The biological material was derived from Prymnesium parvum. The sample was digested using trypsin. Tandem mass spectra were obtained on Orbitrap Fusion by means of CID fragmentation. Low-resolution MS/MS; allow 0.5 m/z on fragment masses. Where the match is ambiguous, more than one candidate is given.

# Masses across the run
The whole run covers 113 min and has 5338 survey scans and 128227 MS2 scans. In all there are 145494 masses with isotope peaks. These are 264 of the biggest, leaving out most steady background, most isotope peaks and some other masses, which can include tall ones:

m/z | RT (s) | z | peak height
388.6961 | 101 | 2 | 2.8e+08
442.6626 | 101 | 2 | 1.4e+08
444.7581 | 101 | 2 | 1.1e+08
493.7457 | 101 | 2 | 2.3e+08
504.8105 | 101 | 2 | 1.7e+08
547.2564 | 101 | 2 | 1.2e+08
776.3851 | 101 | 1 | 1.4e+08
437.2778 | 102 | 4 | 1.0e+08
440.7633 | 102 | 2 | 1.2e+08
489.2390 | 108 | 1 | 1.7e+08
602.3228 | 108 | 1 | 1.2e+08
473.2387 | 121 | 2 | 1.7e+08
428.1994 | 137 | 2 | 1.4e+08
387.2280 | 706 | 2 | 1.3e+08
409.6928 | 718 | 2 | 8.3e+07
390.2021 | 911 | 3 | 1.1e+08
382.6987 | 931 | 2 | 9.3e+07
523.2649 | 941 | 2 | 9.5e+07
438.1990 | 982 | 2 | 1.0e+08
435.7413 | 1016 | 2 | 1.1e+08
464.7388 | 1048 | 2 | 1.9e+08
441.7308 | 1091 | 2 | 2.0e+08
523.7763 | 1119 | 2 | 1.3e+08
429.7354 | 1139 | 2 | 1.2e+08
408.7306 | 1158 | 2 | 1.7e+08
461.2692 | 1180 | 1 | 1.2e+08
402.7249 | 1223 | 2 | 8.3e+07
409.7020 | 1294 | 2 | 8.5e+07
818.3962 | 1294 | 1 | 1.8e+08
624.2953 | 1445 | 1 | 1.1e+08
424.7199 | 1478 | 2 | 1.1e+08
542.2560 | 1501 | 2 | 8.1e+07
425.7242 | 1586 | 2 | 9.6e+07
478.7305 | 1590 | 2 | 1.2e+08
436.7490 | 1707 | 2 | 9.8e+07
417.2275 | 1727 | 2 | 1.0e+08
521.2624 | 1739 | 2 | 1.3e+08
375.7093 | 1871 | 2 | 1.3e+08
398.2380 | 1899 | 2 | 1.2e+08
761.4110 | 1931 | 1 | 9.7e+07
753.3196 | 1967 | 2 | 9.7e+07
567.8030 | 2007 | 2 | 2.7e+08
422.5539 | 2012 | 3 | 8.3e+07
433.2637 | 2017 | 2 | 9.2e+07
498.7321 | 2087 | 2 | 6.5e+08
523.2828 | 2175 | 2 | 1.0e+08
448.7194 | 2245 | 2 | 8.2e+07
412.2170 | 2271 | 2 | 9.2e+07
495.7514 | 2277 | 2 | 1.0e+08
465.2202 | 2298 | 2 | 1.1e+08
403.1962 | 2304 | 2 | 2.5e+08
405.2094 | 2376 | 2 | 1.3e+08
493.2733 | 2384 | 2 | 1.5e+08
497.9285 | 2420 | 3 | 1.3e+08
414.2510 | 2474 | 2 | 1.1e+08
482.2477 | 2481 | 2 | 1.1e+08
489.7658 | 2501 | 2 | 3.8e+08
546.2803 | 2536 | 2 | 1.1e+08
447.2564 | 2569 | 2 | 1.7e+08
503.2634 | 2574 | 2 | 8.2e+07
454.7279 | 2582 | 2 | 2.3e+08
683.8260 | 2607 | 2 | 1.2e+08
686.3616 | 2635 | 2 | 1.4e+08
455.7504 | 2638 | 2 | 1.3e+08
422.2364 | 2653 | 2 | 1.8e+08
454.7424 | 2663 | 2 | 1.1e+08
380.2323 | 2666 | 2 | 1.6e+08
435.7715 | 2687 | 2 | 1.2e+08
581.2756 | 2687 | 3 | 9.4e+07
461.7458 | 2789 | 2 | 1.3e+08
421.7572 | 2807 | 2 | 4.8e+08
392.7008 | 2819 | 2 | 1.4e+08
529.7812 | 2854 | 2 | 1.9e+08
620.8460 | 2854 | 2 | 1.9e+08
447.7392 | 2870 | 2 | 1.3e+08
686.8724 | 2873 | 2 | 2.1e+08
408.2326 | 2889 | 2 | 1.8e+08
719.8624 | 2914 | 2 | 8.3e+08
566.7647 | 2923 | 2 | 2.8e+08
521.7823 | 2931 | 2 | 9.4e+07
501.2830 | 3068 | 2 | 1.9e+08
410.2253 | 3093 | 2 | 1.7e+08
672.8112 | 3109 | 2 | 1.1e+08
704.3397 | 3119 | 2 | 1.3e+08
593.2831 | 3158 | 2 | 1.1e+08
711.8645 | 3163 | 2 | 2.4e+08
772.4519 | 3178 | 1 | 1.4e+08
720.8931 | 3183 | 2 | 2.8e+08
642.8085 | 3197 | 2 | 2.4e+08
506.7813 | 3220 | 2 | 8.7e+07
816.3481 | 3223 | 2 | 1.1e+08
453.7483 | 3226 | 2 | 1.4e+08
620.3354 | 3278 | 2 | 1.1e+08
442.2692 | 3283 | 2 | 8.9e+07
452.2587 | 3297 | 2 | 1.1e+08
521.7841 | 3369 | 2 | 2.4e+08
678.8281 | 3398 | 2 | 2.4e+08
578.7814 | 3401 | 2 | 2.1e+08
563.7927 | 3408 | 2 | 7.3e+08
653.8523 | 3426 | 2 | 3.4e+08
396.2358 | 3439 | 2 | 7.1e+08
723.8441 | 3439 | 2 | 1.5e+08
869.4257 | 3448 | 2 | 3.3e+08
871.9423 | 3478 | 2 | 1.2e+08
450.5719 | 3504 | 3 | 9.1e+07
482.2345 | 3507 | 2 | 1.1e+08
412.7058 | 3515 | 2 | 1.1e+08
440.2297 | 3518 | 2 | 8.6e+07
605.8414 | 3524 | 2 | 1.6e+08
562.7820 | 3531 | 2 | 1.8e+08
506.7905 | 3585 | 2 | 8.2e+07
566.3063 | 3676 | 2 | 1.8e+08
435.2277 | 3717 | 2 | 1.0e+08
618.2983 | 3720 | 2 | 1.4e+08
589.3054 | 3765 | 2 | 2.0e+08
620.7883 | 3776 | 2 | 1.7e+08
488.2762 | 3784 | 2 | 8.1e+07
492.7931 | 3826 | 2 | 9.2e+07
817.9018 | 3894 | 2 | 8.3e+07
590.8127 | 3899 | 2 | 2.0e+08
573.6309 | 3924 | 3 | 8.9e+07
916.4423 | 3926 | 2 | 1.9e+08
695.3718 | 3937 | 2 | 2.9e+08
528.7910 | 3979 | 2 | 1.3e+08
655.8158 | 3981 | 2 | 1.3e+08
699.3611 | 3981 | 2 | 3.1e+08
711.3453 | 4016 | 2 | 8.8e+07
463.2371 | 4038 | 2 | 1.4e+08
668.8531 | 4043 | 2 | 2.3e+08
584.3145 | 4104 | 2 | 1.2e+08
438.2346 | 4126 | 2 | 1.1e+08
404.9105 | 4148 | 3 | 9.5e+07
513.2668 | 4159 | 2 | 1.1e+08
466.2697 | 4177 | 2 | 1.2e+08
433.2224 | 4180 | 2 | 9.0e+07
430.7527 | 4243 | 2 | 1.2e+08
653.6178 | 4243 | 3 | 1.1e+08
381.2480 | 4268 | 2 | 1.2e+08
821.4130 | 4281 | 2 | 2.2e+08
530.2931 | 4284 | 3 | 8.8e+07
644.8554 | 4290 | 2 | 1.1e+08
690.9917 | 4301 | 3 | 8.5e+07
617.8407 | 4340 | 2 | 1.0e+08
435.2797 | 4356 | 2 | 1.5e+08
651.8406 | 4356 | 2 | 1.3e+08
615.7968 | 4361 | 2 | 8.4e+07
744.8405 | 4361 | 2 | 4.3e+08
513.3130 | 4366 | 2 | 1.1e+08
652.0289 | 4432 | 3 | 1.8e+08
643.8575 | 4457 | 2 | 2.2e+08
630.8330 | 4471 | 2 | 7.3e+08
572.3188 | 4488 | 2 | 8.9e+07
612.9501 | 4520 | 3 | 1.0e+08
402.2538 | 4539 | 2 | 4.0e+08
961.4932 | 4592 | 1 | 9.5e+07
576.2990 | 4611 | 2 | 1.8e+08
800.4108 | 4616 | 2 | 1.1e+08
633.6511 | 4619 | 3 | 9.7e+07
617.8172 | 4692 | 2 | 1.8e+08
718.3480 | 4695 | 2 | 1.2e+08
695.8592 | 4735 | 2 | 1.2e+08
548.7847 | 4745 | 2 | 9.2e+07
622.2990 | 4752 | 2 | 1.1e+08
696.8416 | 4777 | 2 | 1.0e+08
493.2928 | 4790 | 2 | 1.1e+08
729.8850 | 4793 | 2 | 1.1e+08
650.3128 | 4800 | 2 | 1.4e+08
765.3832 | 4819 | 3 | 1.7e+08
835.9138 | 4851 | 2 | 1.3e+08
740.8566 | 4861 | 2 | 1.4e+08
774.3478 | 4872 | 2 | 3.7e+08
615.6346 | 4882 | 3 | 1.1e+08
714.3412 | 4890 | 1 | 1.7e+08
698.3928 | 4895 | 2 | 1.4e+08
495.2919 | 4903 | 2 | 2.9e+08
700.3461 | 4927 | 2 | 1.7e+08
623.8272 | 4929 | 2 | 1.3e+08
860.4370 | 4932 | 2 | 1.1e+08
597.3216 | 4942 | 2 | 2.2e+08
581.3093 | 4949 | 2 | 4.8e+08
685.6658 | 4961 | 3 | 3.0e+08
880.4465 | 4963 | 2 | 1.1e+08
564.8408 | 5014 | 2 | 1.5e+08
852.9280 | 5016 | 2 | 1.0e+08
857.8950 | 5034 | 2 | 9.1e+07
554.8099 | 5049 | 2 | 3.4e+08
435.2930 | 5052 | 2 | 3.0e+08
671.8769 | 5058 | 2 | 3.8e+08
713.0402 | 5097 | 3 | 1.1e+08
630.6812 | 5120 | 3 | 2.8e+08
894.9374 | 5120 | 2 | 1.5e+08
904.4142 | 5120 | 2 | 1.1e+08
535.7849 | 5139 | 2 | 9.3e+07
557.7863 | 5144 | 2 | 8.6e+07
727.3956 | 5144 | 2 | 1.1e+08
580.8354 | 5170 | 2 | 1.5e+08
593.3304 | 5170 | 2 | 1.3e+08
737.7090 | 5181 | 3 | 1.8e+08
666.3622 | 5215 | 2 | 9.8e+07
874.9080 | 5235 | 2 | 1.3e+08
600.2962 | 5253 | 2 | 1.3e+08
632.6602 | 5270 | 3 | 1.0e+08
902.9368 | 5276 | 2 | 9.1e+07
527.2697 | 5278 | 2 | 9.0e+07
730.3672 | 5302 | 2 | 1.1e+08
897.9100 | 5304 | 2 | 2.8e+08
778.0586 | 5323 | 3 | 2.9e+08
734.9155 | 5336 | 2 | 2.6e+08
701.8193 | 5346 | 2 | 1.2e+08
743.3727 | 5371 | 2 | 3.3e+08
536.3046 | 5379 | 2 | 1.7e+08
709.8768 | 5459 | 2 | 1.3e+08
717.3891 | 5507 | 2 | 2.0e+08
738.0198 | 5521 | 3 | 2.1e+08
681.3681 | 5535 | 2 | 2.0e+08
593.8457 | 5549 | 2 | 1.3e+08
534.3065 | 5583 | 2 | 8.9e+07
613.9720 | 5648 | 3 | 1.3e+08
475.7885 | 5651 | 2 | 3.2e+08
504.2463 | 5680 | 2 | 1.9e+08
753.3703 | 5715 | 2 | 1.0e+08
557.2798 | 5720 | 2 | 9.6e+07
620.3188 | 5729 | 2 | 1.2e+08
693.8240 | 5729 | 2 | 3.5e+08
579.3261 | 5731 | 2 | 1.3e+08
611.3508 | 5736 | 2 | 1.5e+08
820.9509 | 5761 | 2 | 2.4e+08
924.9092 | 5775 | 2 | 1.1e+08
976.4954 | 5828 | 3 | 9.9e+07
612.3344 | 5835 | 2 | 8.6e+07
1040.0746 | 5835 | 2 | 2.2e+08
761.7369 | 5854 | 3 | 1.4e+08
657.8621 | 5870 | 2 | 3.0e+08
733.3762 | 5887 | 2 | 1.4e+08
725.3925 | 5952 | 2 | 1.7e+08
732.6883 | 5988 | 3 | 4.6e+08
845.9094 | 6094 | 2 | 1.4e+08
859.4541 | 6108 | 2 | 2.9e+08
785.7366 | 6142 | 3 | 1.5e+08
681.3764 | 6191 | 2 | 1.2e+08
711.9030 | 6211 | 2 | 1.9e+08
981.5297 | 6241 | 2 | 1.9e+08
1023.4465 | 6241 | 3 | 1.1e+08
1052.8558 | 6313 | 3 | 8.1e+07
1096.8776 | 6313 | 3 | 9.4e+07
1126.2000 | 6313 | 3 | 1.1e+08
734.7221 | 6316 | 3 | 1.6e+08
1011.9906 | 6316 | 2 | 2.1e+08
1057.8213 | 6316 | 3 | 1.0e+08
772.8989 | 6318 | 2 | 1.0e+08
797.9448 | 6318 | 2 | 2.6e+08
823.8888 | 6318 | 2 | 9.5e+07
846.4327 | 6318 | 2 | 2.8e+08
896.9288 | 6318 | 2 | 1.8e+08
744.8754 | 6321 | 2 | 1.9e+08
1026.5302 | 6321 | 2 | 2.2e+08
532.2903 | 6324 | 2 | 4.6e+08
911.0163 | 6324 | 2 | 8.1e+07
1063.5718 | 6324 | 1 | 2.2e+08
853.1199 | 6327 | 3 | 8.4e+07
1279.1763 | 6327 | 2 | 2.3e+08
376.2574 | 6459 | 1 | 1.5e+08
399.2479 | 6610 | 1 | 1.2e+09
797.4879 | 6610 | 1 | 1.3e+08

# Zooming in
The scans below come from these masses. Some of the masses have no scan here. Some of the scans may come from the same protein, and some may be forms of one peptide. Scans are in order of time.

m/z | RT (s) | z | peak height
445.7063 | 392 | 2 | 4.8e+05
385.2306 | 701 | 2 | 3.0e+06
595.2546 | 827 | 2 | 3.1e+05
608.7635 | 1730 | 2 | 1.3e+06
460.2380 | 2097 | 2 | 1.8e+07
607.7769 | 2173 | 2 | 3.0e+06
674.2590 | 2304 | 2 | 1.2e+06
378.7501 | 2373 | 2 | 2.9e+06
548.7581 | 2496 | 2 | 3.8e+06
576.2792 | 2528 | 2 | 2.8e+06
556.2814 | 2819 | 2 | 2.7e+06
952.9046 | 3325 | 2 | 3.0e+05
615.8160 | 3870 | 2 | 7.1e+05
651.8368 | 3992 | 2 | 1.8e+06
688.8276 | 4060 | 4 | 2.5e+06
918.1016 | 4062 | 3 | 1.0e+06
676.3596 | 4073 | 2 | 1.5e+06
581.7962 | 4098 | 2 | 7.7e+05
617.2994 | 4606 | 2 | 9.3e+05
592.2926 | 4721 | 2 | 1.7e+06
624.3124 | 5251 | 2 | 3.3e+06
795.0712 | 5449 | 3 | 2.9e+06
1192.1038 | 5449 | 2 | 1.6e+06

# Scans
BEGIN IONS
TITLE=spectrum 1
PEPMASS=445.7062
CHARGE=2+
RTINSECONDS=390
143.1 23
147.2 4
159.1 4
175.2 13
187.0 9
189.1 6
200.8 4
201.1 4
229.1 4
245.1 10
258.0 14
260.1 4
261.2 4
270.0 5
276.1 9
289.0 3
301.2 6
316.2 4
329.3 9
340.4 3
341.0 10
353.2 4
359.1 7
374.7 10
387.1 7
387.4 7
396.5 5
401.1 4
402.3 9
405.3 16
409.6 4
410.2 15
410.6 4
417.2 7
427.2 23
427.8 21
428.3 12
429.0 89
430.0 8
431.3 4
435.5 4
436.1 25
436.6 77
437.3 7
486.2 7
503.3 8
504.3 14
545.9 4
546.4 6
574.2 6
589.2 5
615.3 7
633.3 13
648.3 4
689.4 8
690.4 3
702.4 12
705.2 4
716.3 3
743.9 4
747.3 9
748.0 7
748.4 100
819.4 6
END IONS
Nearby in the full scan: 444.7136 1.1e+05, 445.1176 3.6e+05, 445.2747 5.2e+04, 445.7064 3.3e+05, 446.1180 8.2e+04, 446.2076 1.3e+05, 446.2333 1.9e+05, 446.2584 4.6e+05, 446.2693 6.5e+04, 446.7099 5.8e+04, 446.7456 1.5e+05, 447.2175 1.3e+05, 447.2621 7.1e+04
Matched peaks:
143.1,b2
147.2,y1
258.0,b3
276.1,y2
374.7,y6^2+
405.3,y3
410.2,y7^2+
436.6,prec-H2O^2+
504.3,y4
615.3,b6
633.3,y5
716.3,a7
748.4,y6
819.4,y7
First choice: AADEVEEK, 99%

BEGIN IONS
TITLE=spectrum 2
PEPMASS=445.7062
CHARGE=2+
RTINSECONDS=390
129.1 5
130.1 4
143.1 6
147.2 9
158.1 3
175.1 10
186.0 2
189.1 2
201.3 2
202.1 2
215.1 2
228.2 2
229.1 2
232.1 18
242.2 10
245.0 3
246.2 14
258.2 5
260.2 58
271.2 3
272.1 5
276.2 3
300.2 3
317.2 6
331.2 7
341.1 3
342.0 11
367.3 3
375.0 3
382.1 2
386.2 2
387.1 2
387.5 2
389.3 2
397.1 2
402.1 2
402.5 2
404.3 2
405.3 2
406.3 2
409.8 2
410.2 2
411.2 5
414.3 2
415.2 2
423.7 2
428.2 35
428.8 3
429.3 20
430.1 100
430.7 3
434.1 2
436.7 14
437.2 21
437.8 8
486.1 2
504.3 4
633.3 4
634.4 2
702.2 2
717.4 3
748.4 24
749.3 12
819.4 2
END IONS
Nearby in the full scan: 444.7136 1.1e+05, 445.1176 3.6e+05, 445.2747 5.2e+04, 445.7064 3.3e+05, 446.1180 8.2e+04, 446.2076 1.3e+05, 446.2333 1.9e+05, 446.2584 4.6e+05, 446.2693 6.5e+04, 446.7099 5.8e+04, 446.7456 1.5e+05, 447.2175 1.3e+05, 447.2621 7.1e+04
The same precursor as scan 1 and at about the same time. Shared peaks include that scan's b2, y1, y2, y3, y4, y5 and y6.
Matched peaks:
129.1,y1-H2O
143.1,b2
147.2,y1
276.2,y2
317.2,y5^2+
387.1,b4
405.3,y3
436.7,prec-H2O^2+
504.3,y4
633.3,y5
748.4,y6
749.3,y6 M+1
First choice: AADEVEEK, 99%

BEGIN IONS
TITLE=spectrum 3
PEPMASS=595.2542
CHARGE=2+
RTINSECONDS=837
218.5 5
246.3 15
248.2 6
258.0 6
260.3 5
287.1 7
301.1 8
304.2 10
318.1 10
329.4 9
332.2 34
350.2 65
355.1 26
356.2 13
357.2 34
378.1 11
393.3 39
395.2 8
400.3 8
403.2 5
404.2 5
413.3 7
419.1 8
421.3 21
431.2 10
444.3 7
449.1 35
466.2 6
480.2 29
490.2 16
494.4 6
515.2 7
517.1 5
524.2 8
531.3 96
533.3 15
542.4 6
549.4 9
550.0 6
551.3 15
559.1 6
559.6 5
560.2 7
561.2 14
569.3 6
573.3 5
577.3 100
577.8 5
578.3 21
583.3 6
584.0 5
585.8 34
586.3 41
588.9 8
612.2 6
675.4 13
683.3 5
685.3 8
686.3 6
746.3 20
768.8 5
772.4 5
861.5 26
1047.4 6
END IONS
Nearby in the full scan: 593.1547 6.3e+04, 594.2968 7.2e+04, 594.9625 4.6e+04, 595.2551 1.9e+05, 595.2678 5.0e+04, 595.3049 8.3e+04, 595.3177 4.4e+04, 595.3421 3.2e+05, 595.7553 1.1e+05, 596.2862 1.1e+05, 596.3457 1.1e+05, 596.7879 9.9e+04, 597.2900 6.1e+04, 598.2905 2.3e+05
Matched peaks:
258.0,b3
287.1,y2-NH3
301.1,a4
304.2,y2
419.1,y3
431.2,y8^2+
444.3,b5
490.2,y4
515.2,b6
524.2,y10^2+
561.2,y5
586.3,prec-H2O^2+
612.2,b7-NH3
675.4,y6
683.3,b8-NH3
746.3,y7
861.5,y8
1047.4,y10
First choice: AADADANAADER, 99%

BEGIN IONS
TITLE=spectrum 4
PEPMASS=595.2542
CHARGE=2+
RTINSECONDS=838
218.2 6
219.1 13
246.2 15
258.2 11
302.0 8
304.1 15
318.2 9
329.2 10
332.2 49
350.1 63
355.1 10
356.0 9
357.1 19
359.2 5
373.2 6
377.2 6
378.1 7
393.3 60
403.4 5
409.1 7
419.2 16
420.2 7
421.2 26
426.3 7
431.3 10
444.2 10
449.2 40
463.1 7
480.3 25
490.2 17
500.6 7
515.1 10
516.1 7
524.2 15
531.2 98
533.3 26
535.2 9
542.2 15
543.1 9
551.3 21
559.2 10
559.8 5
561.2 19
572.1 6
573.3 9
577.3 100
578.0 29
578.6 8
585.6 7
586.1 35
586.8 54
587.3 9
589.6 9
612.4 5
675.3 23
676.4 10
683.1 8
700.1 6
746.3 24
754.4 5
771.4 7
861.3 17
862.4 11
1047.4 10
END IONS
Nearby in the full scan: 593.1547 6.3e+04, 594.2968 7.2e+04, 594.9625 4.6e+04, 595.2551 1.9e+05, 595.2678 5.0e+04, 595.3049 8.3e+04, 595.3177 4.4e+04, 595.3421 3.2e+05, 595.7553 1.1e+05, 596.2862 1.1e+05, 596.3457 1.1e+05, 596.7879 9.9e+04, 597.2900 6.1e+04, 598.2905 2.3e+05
The same precursor as scan 3 and at about the same time. Recurring here: that scan's y4, y5, y6, y7, y8, y8^2+, y10 and y10^2+.
Matched peaks:
258.2,b3
304.1,y2
329.2,b4
419.2,y3
431.3,y8^2+
444.2,b5
490.2,y4
515.1,b6
524.2,y10^2+
559.8,y11^2+
561.2,y5
586.1,prec-H2O^2+
675.3,y6
676.4,y6 M+1
683.1,b8-NH3
700.1,b8
746.3,y7
754.4,b9-NH3
771.4,b9
861.3,y8
862.4,y8 M+1
1047.4,y10
First choice: AADADANAADER, 99%

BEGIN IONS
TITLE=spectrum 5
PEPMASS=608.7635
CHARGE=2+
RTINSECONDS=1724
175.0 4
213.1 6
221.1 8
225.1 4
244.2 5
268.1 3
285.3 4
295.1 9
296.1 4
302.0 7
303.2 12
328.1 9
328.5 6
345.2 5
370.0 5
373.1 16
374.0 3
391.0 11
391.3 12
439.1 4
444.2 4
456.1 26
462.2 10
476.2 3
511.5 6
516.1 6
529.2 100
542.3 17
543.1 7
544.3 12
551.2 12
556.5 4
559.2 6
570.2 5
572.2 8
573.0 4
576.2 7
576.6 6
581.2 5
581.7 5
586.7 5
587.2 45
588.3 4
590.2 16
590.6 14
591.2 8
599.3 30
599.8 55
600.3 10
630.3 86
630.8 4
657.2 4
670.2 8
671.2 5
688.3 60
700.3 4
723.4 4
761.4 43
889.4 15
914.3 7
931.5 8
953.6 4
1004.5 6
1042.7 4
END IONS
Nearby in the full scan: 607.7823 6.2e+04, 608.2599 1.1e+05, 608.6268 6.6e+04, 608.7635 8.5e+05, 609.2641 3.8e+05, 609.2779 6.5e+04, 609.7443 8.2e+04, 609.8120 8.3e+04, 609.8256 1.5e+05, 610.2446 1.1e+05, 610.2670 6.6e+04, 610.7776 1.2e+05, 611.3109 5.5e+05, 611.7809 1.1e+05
Matched peaks:
175.0,y1
213.1,b2
303.2,y2
328.1,b3
439.1,b4-NH3
456.1,b4
529.2,y4
542.3,y9-H2O^2+
551.2,y9^2+
559.2,a5
570.2,b5-NH3
587.2,b5
588.3,b5 M+1
599.8,prec-H2O^2+
630.3,y5
670.2,b6-H2O
688.3,b6
761.4,y6
889.4,y7
914.3,b8
1004.5,y8
First choice: DPDQMTPEQR, 99%

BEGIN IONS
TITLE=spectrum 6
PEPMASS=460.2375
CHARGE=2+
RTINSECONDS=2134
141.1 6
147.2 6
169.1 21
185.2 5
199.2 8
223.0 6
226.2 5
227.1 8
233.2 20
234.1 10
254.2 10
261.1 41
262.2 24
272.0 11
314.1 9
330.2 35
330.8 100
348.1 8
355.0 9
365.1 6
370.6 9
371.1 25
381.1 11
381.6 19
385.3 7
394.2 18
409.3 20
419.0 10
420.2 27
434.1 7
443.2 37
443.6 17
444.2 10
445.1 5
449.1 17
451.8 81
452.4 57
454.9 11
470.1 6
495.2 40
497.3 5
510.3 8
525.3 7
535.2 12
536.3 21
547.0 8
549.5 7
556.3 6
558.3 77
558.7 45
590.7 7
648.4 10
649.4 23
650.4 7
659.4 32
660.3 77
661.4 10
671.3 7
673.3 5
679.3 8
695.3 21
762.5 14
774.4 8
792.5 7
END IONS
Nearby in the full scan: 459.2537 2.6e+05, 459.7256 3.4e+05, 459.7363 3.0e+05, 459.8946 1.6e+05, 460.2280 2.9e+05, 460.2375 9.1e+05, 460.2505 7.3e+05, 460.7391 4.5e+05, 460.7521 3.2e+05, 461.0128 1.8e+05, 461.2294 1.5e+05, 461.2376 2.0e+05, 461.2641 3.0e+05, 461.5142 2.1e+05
Matched peaks: nothing assigned
First choice: no peptide assigned

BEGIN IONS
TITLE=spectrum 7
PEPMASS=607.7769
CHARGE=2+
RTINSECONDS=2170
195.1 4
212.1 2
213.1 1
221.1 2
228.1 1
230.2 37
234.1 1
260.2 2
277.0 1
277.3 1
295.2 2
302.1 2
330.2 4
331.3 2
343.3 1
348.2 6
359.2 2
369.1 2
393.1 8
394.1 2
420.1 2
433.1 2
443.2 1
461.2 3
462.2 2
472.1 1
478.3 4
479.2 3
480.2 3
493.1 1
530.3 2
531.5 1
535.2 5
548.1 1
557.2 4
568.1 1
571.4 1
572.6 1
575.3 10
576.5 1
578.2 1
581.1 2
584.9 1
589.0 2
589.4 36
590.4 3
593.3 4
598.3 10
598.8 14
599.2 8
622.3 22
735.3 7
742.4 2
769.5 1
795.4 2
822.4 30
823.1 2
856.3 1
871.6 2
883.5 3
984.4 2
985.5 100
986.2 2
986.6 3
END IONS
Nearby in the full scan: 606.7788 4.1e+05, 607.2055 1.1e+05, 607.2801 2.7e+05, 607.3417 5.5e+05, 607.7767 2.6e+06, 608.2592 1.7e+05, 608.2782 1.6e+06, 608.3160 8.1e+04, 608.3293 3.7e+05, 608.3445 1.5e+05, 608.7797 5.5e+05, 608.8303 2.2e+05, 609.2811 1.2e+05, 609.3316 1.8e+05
Matched peaks:
230.2,b2
393.1,b3
394.1,b3 M+1
420.1,y4
480.2,b4
535.2,y5
557.2,y10^2+
575.3,b5-H2O
593.3,b5
598.8,prec-H2O^2+
622.3,y6
735.3,y7
795.4,b7
822.4,y8
985.5,y9
First choice: TQYSLSDDASK, 99%

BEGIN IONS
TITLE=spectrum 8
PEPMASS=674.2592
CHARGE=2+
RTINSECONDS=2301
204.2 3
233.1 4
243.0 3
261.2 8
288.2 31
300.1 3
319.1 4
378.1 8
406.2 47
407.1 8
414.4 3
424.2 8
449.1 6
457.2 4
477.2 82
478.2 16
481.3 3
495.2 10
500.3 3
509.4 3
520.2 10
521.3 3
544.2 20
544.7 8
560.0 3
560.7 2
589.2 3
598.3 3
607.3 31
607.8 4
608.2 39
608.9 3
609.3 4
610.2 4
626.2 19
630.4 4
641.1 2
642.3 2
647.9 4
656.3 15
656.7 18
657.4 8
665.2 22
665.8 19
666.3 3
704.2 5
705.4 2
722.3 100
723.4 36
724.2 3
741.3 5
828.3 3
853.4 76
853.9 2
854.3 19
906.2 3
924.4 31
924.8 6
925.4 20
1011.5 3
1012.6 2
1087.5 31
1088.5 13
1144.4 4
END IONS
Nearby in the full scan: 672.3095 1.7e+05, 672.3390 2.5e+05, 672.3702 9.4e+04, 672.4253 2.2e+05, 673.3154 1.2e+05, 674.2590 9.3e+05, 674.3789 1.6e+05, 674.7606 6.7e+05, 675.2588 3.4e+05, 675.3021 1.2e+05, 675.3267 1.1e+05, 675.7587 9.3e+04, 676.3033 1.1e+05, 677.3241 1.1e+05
Matched peaks:
204.2,y2
233.1,a2
243.0,b2-H2O
261.2,b2
319.1,y3
406.2,y4 or b3-H2O
424.2,b3
477.2,b4-H2O
478.2,b4-H2O M+1
495.2,b4
520.2,y5
521.3,y5 M+1
544.2,y10^2+
589.2,y6-H2O
598.3,a5
607.3,y6
608.2,b5-H2O
626.2,b5
665.2,prec-H2O^2+
722.3,y7
723.4,y7 M+1
741.3,b6
828.3,b7
853.4,y8
924.4,y9
1011.5,b9-H2O
1012.6,b9-H2O M+1
1087.5,y10
1088.5,y10 M+1
1144.4,b10
First choice: EMYAMDSNSDGK, 99%

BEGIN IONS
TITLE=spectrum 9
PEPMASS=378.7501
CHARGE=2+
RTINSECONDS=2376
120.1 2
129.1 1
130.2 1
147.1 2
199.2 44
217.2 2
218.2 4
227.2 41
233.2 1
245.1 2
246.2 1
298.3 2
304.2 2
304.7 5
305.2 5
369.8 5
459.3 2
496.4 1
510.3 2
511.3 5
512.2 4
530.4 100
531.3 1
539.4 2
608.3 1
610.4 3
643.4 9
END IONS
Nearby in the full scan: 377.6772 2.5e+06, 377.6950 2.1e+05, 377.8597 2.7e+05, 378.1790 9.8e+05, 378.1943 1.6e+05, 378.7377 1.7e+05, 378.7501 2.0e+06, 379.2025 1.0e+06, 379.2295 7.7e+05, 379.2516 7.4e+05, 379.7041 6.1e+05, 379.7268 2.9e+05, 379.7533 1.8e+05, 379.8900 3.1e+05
Matched peaks:
147.1,y1
199.2,a2
218.2,y2
227.2,b2
369.8,prec-H2O^2+
459.3,y4
530.4,y5
531.3,y5 M+1
539.4,b5
610.4,b6
643.4,y6
First choice: LLAQIAK, 95%

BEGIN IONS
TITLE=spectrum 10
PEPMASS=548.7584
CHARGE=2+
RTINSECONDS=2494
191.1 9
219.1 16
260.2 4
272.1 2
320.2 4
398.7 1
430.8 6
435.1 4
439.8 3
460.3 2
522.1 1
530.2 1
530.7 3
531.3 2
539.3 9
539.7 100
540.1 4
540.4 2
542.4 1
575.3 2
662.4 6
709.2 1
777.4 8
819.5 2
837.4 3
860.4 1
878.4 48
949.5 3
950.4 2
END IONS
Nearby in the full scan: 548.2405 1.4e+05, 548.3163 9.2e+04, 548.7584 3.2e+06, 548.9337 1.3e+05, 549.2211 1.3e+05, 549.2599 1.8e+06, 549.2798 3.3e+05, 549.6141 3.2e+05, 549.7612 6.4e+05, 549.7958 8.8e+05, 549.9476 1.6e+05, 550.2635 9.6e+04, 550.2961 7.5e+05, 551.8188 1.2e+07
Matched peaks:
191.1,a2
219.1,b2
260.2,y2
320.2,b3
430.8,y8-H2O^2+
435.1,b4
439.8,y8^2+
460.3,y4
539.7,prec-H2O^2+
662.4,y6
777.4,y7
837.4,b8
860.4,y8-H2O
878.4,y8
949.5,y9
First choice: FATDSDAELK, 99%

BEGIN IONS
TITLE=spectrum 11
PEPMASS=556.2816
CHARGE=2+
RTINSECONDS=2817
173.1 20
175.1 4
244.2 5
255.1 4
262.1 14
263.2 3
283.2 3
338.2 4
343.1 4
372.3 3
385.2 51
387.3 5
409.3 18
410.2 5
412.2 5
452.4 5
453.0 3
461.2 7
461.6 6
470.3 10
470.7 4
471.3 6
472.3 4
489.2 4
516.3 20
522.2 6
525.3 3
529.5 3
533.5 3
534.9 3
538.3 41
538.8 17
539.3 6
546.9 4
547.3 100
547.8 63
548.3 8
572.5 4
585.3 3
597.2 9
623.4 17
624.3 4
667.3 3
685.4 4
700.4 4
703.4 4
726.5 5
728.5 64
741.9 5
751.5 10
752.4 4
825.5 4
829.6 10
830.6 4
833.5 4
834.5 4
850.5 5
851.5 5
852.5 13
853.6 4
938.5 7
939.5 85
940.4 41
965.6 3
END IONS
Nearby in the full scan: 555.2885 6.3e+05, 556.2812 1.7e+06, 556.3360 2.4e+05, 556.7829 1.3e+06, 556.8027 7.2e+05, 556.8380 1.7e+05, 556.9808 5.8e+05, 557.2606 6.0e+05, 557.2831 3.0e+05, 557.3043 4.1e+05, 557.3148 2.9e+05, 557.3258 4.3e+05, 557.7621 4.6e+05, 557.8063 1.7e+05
Matched peaks:
173.1,b2
244.2,y2-H2O
262.1,y2
409.3,y3
410.2,y3 M+1
470.3,y8^2+
489.2,b5
522.2,y4
547.3,prec-H2O^2+
623.4,y5
624.3,y5 M+1
685.4,b7-H2O
703.4,b7
751.5,y6
752.4,y6 M+1
833.5,b8-NH3
834.5,y7-H2O
850.5,b8
852.5,y7
853.6,y7 M+1
939.5,y8
940.4,y8 M+1
965.6,b9
First choice: TASTQTLFDK, 99%

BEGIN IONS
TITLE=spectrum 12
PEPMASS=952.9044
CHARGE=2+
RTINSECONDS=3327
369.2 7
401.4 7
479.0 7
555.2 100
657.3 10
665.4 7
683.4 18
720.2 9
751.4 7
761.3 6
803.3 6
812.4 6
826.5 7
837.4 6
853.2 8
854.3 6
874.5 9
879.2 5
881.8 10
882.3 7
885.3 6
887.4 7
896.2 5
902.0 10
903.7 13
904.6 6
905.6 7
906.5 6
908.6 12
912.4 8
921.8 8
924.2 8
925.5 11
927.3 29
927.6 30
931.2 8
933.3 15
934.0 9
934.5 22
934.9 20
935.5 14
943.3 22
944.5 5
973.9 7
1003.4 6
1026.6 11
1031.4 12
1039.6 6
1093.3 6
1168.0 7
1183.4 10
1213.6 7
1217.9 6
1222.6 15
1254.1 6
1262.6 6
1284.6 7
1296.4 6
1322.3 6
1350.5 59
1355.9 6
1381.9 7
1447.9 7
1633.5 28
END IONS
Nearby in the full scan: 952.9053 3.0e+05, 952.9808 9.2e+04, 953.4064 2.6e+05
Matched peaks:
401.4,y3
555.2,y5
665.4,y6-H2O
683.4,y6
812.4,y7
879.2,b8
927.6,y8
1026.6,y9
1093.3,b10
1222.6,b11
1284.6,y11
1350.5,b12
1633.5,b15
First choice: GYAAEEEEVDEQPGEPR, 99%

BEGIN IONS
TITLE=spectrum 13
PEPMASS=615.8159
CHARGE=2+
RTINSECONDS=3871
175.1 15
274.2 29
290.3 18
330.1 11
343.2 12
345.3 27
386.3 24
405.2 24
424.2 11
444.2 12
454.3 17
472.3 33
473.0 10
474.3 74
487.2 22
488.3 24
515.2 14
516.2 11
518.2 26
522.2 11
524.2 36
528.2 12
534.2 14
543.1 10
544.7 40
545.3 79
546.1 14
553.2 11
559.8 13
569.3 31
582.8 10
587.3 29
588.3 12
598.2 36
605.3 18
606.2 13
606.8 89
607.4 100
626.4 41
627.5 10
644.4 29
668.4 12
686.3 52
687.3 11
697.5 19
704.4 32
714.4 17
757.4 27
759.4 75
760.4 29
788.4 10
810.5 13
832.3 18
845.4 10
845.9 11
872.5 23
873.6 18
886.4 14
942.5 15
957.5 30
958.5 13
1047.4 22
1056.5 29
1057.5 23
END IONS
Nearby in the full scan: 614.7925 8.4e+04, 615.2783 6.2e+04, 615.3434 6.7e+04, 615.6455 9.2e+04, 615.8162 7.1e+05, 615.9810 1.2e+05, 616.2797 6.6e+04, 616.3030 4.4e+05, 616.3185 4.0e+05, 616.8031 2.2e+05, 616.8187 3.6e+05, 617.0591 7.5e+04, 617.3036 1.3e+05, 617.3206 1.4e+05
Matched peaks:
175.1,y1
274.2,y2
345.3,y3
444.2,a5
454.3,b5-H2O
472.3,b5
474.3,y4
544.7,y10^2+
545.3,y5
546.1,y5 M+1
569.3,b6-H2O
587.3,b6
588.3,b6 M+1
606.8,prec-H2O^2+
644.4,y6
668.4,b7-H2O
686.3,b7
687.3,b7 M+1
757.4,b8
759.4,y7
760.4,y7 M+1
872.5,y8
886.4,b9
957.5,b10
958.5,b10 M+1
1056.5,b11
1057.5,b11 M+1
First choice: AASELDVAEAVR, 99%

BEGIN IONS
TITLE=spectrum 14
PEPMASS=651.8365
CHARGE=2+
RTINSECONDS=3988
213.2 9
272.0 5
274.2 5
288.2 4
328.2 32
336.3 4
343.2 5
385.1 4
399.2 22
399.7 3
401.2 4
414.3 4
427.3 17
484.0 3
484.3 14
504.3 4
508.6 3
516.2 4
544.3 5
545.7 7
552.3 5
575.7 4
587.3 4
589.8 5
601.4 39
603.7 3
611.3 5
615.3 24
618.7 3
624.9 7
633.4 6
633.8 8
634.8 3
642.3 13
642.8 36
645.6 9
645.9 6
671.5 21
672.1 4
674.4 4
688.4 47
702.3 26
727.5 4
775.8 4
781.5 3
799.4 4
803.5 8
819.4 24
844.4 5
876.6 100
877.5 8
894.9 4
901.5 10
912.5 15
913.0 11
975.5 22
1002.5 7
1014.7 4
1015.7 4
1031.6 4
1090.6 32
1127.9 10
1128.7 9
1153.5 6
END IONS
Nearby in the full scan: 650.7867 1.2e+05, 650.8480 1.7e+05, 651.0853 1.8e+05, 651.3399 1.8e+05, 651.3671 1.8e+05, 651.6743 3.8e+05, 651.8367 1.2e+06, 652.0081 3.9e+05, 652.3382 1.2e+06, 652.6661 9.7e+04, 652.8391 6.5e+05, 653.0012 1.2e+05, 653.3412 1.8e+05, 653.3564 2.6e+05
Matched peaks:
213.2,b2
274.2,y2
328.2,b3
399.2,a4
427.3,b4
484.3,b5
504.3,y4
587.3,a6
601.4,y5
615.3,b6
642.8,prec-H2O^2+
671.5,y6-NH3
674.4,a7
688.4,y6
702.3,b7
781.5,b8-H2O
799.4,b8
819.4,y7
876.6,y8
877.5,y8 M+1
975.5,y9
1090.6,y10
First choice: LVDVGMSPTEVR, 99%

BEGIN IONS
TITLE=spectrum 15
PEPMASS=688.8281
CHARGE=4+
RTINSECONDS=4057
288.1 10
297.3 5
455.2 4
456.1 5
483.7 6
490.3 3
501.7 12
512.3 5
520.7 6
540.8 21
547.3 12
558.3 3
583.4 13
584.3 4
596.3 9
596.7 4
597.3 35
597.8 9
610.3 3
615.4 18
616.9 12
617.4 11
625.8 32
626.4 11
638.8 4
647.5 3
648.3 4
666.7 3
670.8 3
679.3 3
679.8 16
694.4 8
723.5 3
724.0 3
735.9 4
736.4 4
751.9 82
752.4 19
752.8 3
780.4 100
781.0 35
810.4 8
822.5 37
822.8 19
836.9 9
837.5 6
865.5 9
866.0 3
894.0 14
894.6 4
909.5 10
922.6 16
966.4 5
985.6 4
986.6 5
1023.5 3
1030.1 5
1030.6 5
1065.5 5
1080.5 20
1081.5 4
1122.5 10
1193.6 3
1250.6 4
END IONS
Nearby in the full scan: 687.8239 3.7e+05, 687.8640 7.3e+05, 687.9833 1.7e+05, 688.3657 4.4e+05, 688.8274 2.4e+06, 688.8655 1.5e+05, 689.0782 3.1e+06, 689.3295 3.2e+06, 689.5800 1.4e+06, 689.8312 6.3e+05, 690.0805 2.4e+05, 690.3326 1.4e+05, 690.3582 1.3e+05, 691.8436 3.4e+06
Matched peaks:
288.1,b3
456.1,b5
483.7,b10^2+
490.3,y5
501.7,y14^3+
512.3,b11^2+
540.8,b12^2+ or y10^2+
547.3,y6
584.3,b6
596.3,y18^3+
597.3,b13^2+
615.4,y19^3+
616.9,b14-H2O^2+
625.8,b14^2+
638.8,y12^2+
694.4,y7
751.9,y14^2+
780.4,y15^2+
810.4,b8
822.5,y25^3+
836.9,y16^2+ or b18^2+
865.5,y17^2+
894.0,y18^2+
909.5,b9
922.6,y19^2+
966.4,b10
1023.5,b11
1030.1,b21^2+
1080.5,y10 or b12
1193.6,b13
1250.6,b14
First choice: DGDPAKPEVGGGLGPEPVKEEFGNGDGK, 99%

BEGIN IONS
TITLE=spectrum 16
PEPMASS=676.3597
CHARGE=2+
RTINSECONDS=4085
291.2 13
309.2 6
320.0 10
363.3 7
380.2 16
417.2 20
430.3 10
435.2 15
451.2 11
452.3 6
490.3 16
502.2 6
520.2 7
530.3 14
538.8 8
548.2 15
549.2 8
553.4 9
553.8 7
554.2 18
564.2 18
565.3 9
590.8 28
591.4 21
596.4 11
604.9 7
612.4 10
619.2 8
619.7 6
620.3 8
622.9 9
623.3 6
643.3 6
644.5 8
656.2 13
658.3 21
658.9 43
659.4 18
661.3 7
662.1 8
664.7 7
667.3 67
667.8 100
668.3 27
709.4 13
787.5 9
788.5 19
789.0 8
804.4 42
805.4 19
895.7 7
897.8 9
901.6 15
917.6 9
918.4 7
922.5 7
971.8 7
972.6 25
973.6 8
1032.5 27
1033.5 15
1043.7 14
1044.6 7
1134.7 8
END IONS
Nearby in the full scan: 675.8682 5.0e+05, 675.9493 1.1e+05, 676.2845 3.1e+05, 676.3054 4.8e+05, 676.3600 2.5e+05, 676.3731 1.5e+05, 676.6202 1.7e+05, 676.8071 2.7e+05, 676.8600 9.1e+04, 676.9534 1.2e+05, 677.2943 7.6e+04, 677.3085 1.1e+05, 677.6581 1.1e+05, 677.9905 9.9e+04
Matched peaks:
320.0,b3
363.3,y3-H2O
417.2,b4
435.2,y4-NH3
502.2,a5
530.3,b5
548.2,y5-NH3
619.2,y6-NH3
667.8,prec-H2O^2+
787.5,b8
917.6,y9-H2O
1032.5,y10
1033.5,y10 M+1
1134.7,b11
First choice: FATPIDAALAYAK, 35%

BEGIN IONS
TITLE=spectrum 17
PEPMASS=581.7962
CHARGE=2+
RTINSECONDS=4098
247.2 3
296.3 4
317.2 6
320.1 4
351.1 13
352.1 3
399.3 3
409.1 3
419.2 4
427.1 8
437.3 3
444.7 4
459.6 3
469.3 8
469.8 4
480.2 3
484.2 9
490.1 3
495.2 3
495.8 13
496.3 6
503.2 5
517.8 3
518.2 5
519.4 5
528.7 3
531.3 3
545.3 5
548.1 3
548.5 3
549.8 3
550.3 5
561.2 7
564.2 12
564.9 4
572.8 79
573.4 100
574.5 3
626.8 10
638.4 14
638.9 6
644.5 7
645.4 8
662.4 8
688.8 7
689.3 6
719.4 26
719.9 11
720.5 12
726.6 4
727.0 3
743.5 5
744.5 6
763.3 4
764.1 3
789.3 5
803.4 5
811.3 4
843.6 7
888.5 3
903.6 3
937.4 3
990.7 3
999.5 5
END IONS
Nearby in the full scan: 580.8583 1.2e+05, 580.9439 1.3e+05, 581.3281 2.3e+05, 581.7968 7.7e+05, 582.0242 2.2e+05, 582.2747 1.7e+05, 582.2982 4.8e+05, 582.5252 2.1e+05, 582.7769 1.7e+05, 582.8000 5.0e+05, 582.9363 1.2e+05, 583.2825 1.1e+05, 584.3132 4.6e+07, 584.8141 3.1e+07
Matched peaks:
296.3,b3-NH3
317.2,y3
427.1,b4-NH3
484.2,b5-NH3
572.8,prec-H2O^2+
644.5,y6-H2O
645.4,y6-NH3
662.4,y6
719.4,y7
999.5,b10-NH3
First choice: QPSMGPTFGIK, 90%

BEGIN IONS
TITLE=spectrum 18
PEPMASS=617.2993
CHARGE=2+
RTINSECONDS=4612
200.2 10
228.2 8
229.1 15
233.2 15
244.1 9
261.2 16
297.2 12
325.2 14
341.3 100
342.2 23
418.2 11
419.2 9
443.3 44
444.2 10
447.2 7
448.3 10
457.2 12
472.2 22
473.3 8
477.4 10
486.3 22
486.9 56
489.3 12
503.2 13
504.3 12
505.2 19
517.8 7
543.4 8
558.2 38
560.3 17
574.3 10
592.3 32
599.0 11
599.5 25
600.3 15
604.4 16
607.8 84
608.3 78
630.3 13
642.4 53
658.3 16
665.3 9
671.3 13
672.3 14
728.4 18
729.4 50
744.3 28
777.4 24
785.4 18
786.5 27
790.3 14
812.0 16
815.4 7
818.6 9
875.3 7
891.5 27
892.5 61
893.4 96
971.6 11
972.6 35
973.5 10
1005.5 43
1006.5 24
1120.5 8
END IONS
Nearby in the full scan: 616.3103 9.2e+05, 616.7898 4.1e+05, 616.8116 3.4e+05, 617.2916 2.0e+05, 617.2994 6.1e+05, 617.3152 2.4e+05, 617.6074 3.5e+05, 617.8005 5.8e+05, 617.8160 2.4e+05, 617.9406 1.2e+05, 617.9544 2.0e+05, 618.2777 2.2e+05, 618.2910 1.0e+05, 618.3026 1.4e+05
Matched peaks:
229.1,b2
244.1,y2
341.3,y3
342.2,b3
457.2,b4
503.2,y9^2+
543.4,y5
604.4,b5
608.3,prec-H2O^2+
630.3,y6
777.4,y7
892.5,y8
893.4,b8
1005.5,y9
1006.5,y9 M+1
1120.5,y10
First choice: IDLDFSSDPPK, 99%

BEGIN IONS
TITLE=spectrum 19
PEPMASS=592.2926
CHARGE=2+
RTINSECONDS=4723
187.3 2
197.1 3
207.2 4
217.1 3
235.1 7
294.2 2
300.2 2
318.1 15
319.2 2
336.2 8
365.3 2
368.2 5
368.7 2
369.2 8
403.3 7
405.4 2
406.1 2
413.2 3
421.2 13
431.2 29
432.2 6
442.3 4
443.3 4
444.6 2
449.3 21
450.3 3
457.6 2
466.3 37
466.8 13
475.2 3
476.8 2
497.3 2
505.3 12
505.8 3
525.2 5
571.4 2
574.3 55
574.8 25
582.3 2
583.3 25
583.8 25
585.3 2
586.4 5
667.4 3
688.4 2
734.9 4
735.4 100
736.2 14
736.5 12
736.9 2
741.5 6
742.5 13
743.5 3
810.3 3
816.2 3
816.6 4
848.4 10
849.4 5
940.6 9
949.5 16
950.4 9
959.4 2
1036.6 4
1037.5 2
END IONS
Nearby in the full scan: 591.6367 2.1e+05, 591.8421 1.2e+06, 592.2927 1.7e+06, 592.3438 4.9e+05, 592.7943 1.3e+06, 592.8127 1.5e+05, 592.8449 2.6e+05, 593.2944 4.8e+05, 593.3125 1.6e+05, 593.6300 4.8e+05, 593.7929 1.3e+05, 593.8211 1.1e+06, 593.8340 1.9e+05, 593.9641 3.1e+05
Matched peaks:
207.2,a2
235.1,b2
318.1,b3-H2O
336.2,b3
365.3,y3
368.2,y6^2+
421.2,a4
431.2,b4-H2O
449.3,b4
450.3,b4 M+1
466.3,y8-H2O^2+
525.2,y4
583.3,prec-H2O^2+
735.4,y6
848.4,y7
849.4,y7 M+1
949.5,y8
1036.6,y9
1037.5,b9
First choice: FSTLPIC(+57.02)MSK, 99%

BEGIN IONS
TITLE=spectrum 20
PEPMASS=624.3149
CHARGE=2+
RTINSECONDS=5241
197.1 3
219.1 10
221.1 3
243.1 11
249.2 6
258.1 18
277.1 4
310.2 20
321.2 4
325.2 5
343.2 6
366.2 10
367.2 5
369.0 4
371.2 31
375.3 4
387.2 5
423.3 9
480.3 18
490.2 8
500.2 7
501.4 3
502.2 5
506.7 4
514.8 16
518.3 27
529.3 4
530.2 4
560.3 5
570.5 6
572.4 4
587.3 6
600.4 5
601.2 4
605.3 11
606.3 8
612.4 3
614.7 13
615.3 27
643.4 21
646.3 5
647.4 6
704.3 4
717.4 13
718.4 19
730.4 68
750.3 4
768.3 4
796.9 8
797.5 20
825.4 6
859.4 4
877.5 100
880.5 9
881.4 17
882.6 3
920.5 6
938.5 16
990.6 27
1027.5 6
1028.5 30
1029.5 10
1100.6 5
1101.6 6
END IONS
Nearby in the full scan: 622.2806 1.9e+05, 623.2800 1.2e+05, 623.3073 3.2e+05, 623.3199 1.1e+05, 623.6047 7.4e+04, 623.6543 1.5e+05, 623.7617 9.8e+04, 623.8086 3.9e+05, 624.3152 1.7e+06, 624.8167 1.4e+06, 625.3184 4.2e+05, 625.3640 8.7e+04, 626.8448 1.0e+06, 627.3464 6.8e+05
Matched peaks:
258.1,b3
310.2,y2
343.2,a4
366.2,y6^2+
371.2,b4
423.3,y3
480.3,y4
490.2,a5
500.2,b5-H2O
518.3,b5
560.3,y9^2+
587.3,b6-H2O
605.3,b6
615.3,prec-H2O^2+
643.4,y5
730.4,y6
750.3,b7-H2O
768.3,b7
825.4,b8
859.4,y7-H2O
877.5,y7
920.5,b9-H2O
938.5,b9
990.6,y8
First choice: AGELFSYGIYK, 99%

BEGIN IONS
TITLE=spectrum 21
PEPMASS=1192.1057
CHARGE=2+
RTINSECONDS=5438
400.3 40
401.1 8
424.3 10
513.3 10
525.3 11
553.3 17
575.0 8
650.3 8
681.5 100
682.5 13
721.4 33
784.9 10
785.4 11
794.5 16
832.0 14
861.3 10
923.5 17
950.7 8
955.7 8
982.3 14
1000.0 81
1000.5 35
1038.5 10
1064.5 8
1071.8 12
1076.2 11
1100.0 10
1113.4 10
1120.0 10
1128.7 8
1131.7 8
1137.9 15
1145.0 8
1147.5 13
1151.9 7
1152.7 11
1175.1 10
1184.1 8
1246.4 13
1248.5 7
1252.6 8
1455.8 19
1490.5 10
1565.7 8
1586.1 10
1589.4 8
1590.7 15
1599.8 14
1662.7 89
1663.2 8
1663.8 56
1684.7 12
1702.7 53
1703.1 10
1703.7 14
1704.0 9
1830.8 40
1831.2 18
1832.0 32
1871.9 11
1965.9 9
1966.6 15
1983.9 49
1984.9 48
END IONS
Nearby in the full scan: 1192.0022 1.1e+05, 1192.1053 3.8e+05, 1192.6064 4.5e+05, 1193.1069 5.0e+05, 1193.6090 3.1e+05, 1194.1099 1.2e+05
Matched peaks:
400.3,y4
513.3,y5
525.3,a6
553.3,b6
650.3,b7
681.5,y7
682.5,y7 M+1
721.4,b8
794.5,y8
832.0,y16^2+
923.5,y9
1000.0,y20^2+
1038.5,y10
1064.5,y21^2+
1100.0,y22^2+
1131.7,b12
1246.4,b13
1252.6,y12
1565.7,y15
1662.7,y16
1684.7,b17-H2O
1702.7,b17
1830.8,y18
1965.9,b20-H2O
1983.9,b20
1984.9,b20 M+1
First choice: LAAEPAPAPPTDDVDELPALPAGR, 99%

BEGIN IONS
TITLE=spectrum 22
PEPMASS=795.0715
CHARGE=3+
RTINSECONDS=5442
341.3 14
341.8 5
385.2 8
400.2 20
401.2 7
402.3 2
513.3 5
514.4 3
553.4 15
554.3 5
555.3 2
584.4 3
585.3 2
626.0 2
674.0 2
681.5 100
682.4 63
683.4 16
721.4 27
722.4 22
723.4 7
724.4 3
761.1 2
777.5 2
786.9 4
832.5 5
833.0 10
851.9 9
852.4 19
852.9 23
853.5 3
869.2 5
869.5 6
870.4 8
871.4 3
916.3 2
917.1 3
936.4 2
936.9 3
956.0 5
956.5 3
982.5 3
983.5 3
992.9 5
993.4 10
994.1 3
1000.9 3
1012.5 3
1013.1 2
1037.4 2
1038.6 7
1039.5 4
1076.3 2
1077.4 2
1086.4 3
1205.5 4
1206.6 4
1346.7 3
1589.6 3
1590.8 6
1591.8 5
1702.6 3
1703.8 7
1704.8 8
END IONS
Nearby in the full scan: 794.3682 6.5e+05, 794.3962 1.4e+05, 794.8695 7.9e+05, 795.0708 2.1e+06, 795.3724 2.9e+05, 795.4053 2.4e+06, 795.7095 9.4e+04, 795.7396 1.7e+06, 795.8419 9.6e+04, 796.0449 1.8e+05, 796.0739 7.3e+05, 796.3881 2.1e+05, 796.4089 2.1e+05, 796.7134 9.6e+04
Same neutral mass as scan 21, in a different charge state and at about the same time. Shared peaks include that scan's b6, b8, y4, y5, y7 and y10.
Matched peaks:
341.3,y7^2+
385.2,b4
400.2,y4
401.2,y4 M+1
513.3,y5
553.4,b6
554.3,b6 M+1
584.4,y6
681.5,y7
721.4,b8
777.5,y8-NH3
852.4,b17^2+
1038.6,y10
1039.5,y10 M+1
1589.6,b16
First choice: LAAEPAPAPPTDDVDELPALPAGR, 90%

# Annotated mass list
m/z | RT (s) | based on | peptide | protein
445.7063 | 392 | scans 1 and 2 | AADEVEEK | EF-hand domain-containing protein (A0AB34J298)
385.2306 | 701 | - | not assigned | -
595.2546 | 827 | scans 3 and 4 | AADADANAADER | NUP160 middle TPR domain-containing protein (A0AB34J3Y9)
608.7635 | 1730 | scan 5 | DPDQMTPEQR | formate--tetrahydrofolate ligase (A0AB34K080)
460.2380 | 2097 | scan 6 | not assigned | -
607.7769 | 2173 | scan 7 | TQYSLSDDASK | formate--tetrahydrofolate ligase (A0AB34K080)
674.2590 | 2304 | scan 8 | EMYAMDSNSDGK | EF-hand domain-containing protein (A0AB34J298)
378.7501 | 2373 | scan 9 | LLAQIAK | formate--tetrahydrofolate ligase (A0AB34K080)
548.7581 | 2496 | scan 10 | FATDSDAELK | formate--tetrahydrofolate ligase (A0AB34K080)
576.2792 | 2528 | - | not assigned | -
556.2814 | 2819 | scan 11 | TASTQTLFDK | formate--tetrahydrofolate ligase (A0AB34K080)
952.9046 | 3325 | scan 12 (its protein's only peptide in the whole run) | GYAAEEEEVDEQPGEPR | RRM domain-containing protein (A0AB34ILE6) (rests on one peptide)
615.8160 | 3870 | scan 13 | AASELDVAEAVR | NUP160 middle TPR domain-containing protein (A0AB34J3Y9)
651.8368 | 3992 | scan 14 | LVDVGMSPTEVR | formate--tetrahydrofolate ligase (A0AB34K080)
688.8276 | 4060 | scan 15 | DGDPAKPEVGGGLGPEPVKEEFGNGDGK | EF-hand domain-containing protein (A0AB34J298)
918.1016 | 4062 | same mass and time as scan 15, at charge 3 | DGDPAKPEVGGGLGPEPVKEEFGNGDGK | EF-hand domain-containing protein (A0AB34J298)
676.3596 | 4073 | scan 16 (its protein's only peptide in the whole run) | FATPIDAALAYAK (only a guess) | AP2/ERF domain-containing protein (A0AB34JEI7), if the peptide is right (rests on one peptide)
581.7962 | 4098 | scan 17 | QPSMGPTFGIK | formate--tetrahydrofolate ligase (A0AB34K080)
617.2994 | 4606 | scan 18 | IDLDFSSDPPK | formate--tetrahydrofolate ligase (A0AB34K080)
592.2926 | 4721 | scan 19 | FSTLPIC(+57.02)MSK | formate--tetrahydrofolate ligase (A0AB34K080)
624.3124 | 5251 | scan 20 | AGELFSYGIYK | formate--tetrahydrofolate ligase (A0AB34K080)
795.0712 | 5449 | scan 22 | LAAEPAPAPPTDDVDELPALPAGR | EF-hand domain-containing protein (A0AB34J298)
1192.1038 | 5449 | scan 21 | LAAEPAPAPPTDDVDELPALPAGR | EF-hand domain-containing protein (A0AB34J298)

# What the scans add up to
- Scans 1, 2, 8, 15, 21 and 22: 4 peptides of EF-hand domain-containing protein (AB1Y20_005069, A0AB34J298). These scans cover residues 8-43, 145-168 and 331-342 of its 386 residues.
- Scans 3, 4 and 13: 2 peptides of NUP160 middle TPR domain-containing protein (AB1Y20_005330, A0AB34J3Y9). These scans cover residues 346-357 and 690-701 of its 1653 residues.
- Scans 5, 7, 9, 10, 11, 14, 17, 18, 19 and 20: 10 peptides of formate--tetrahydrofolate ligase (AB1Y20_009274, A0AB34K080). These scans cover residues 68-78, 137-147, 195-204, 233-242, 270-281, 493-509, 595-615 and 660-670 of its 675 residues.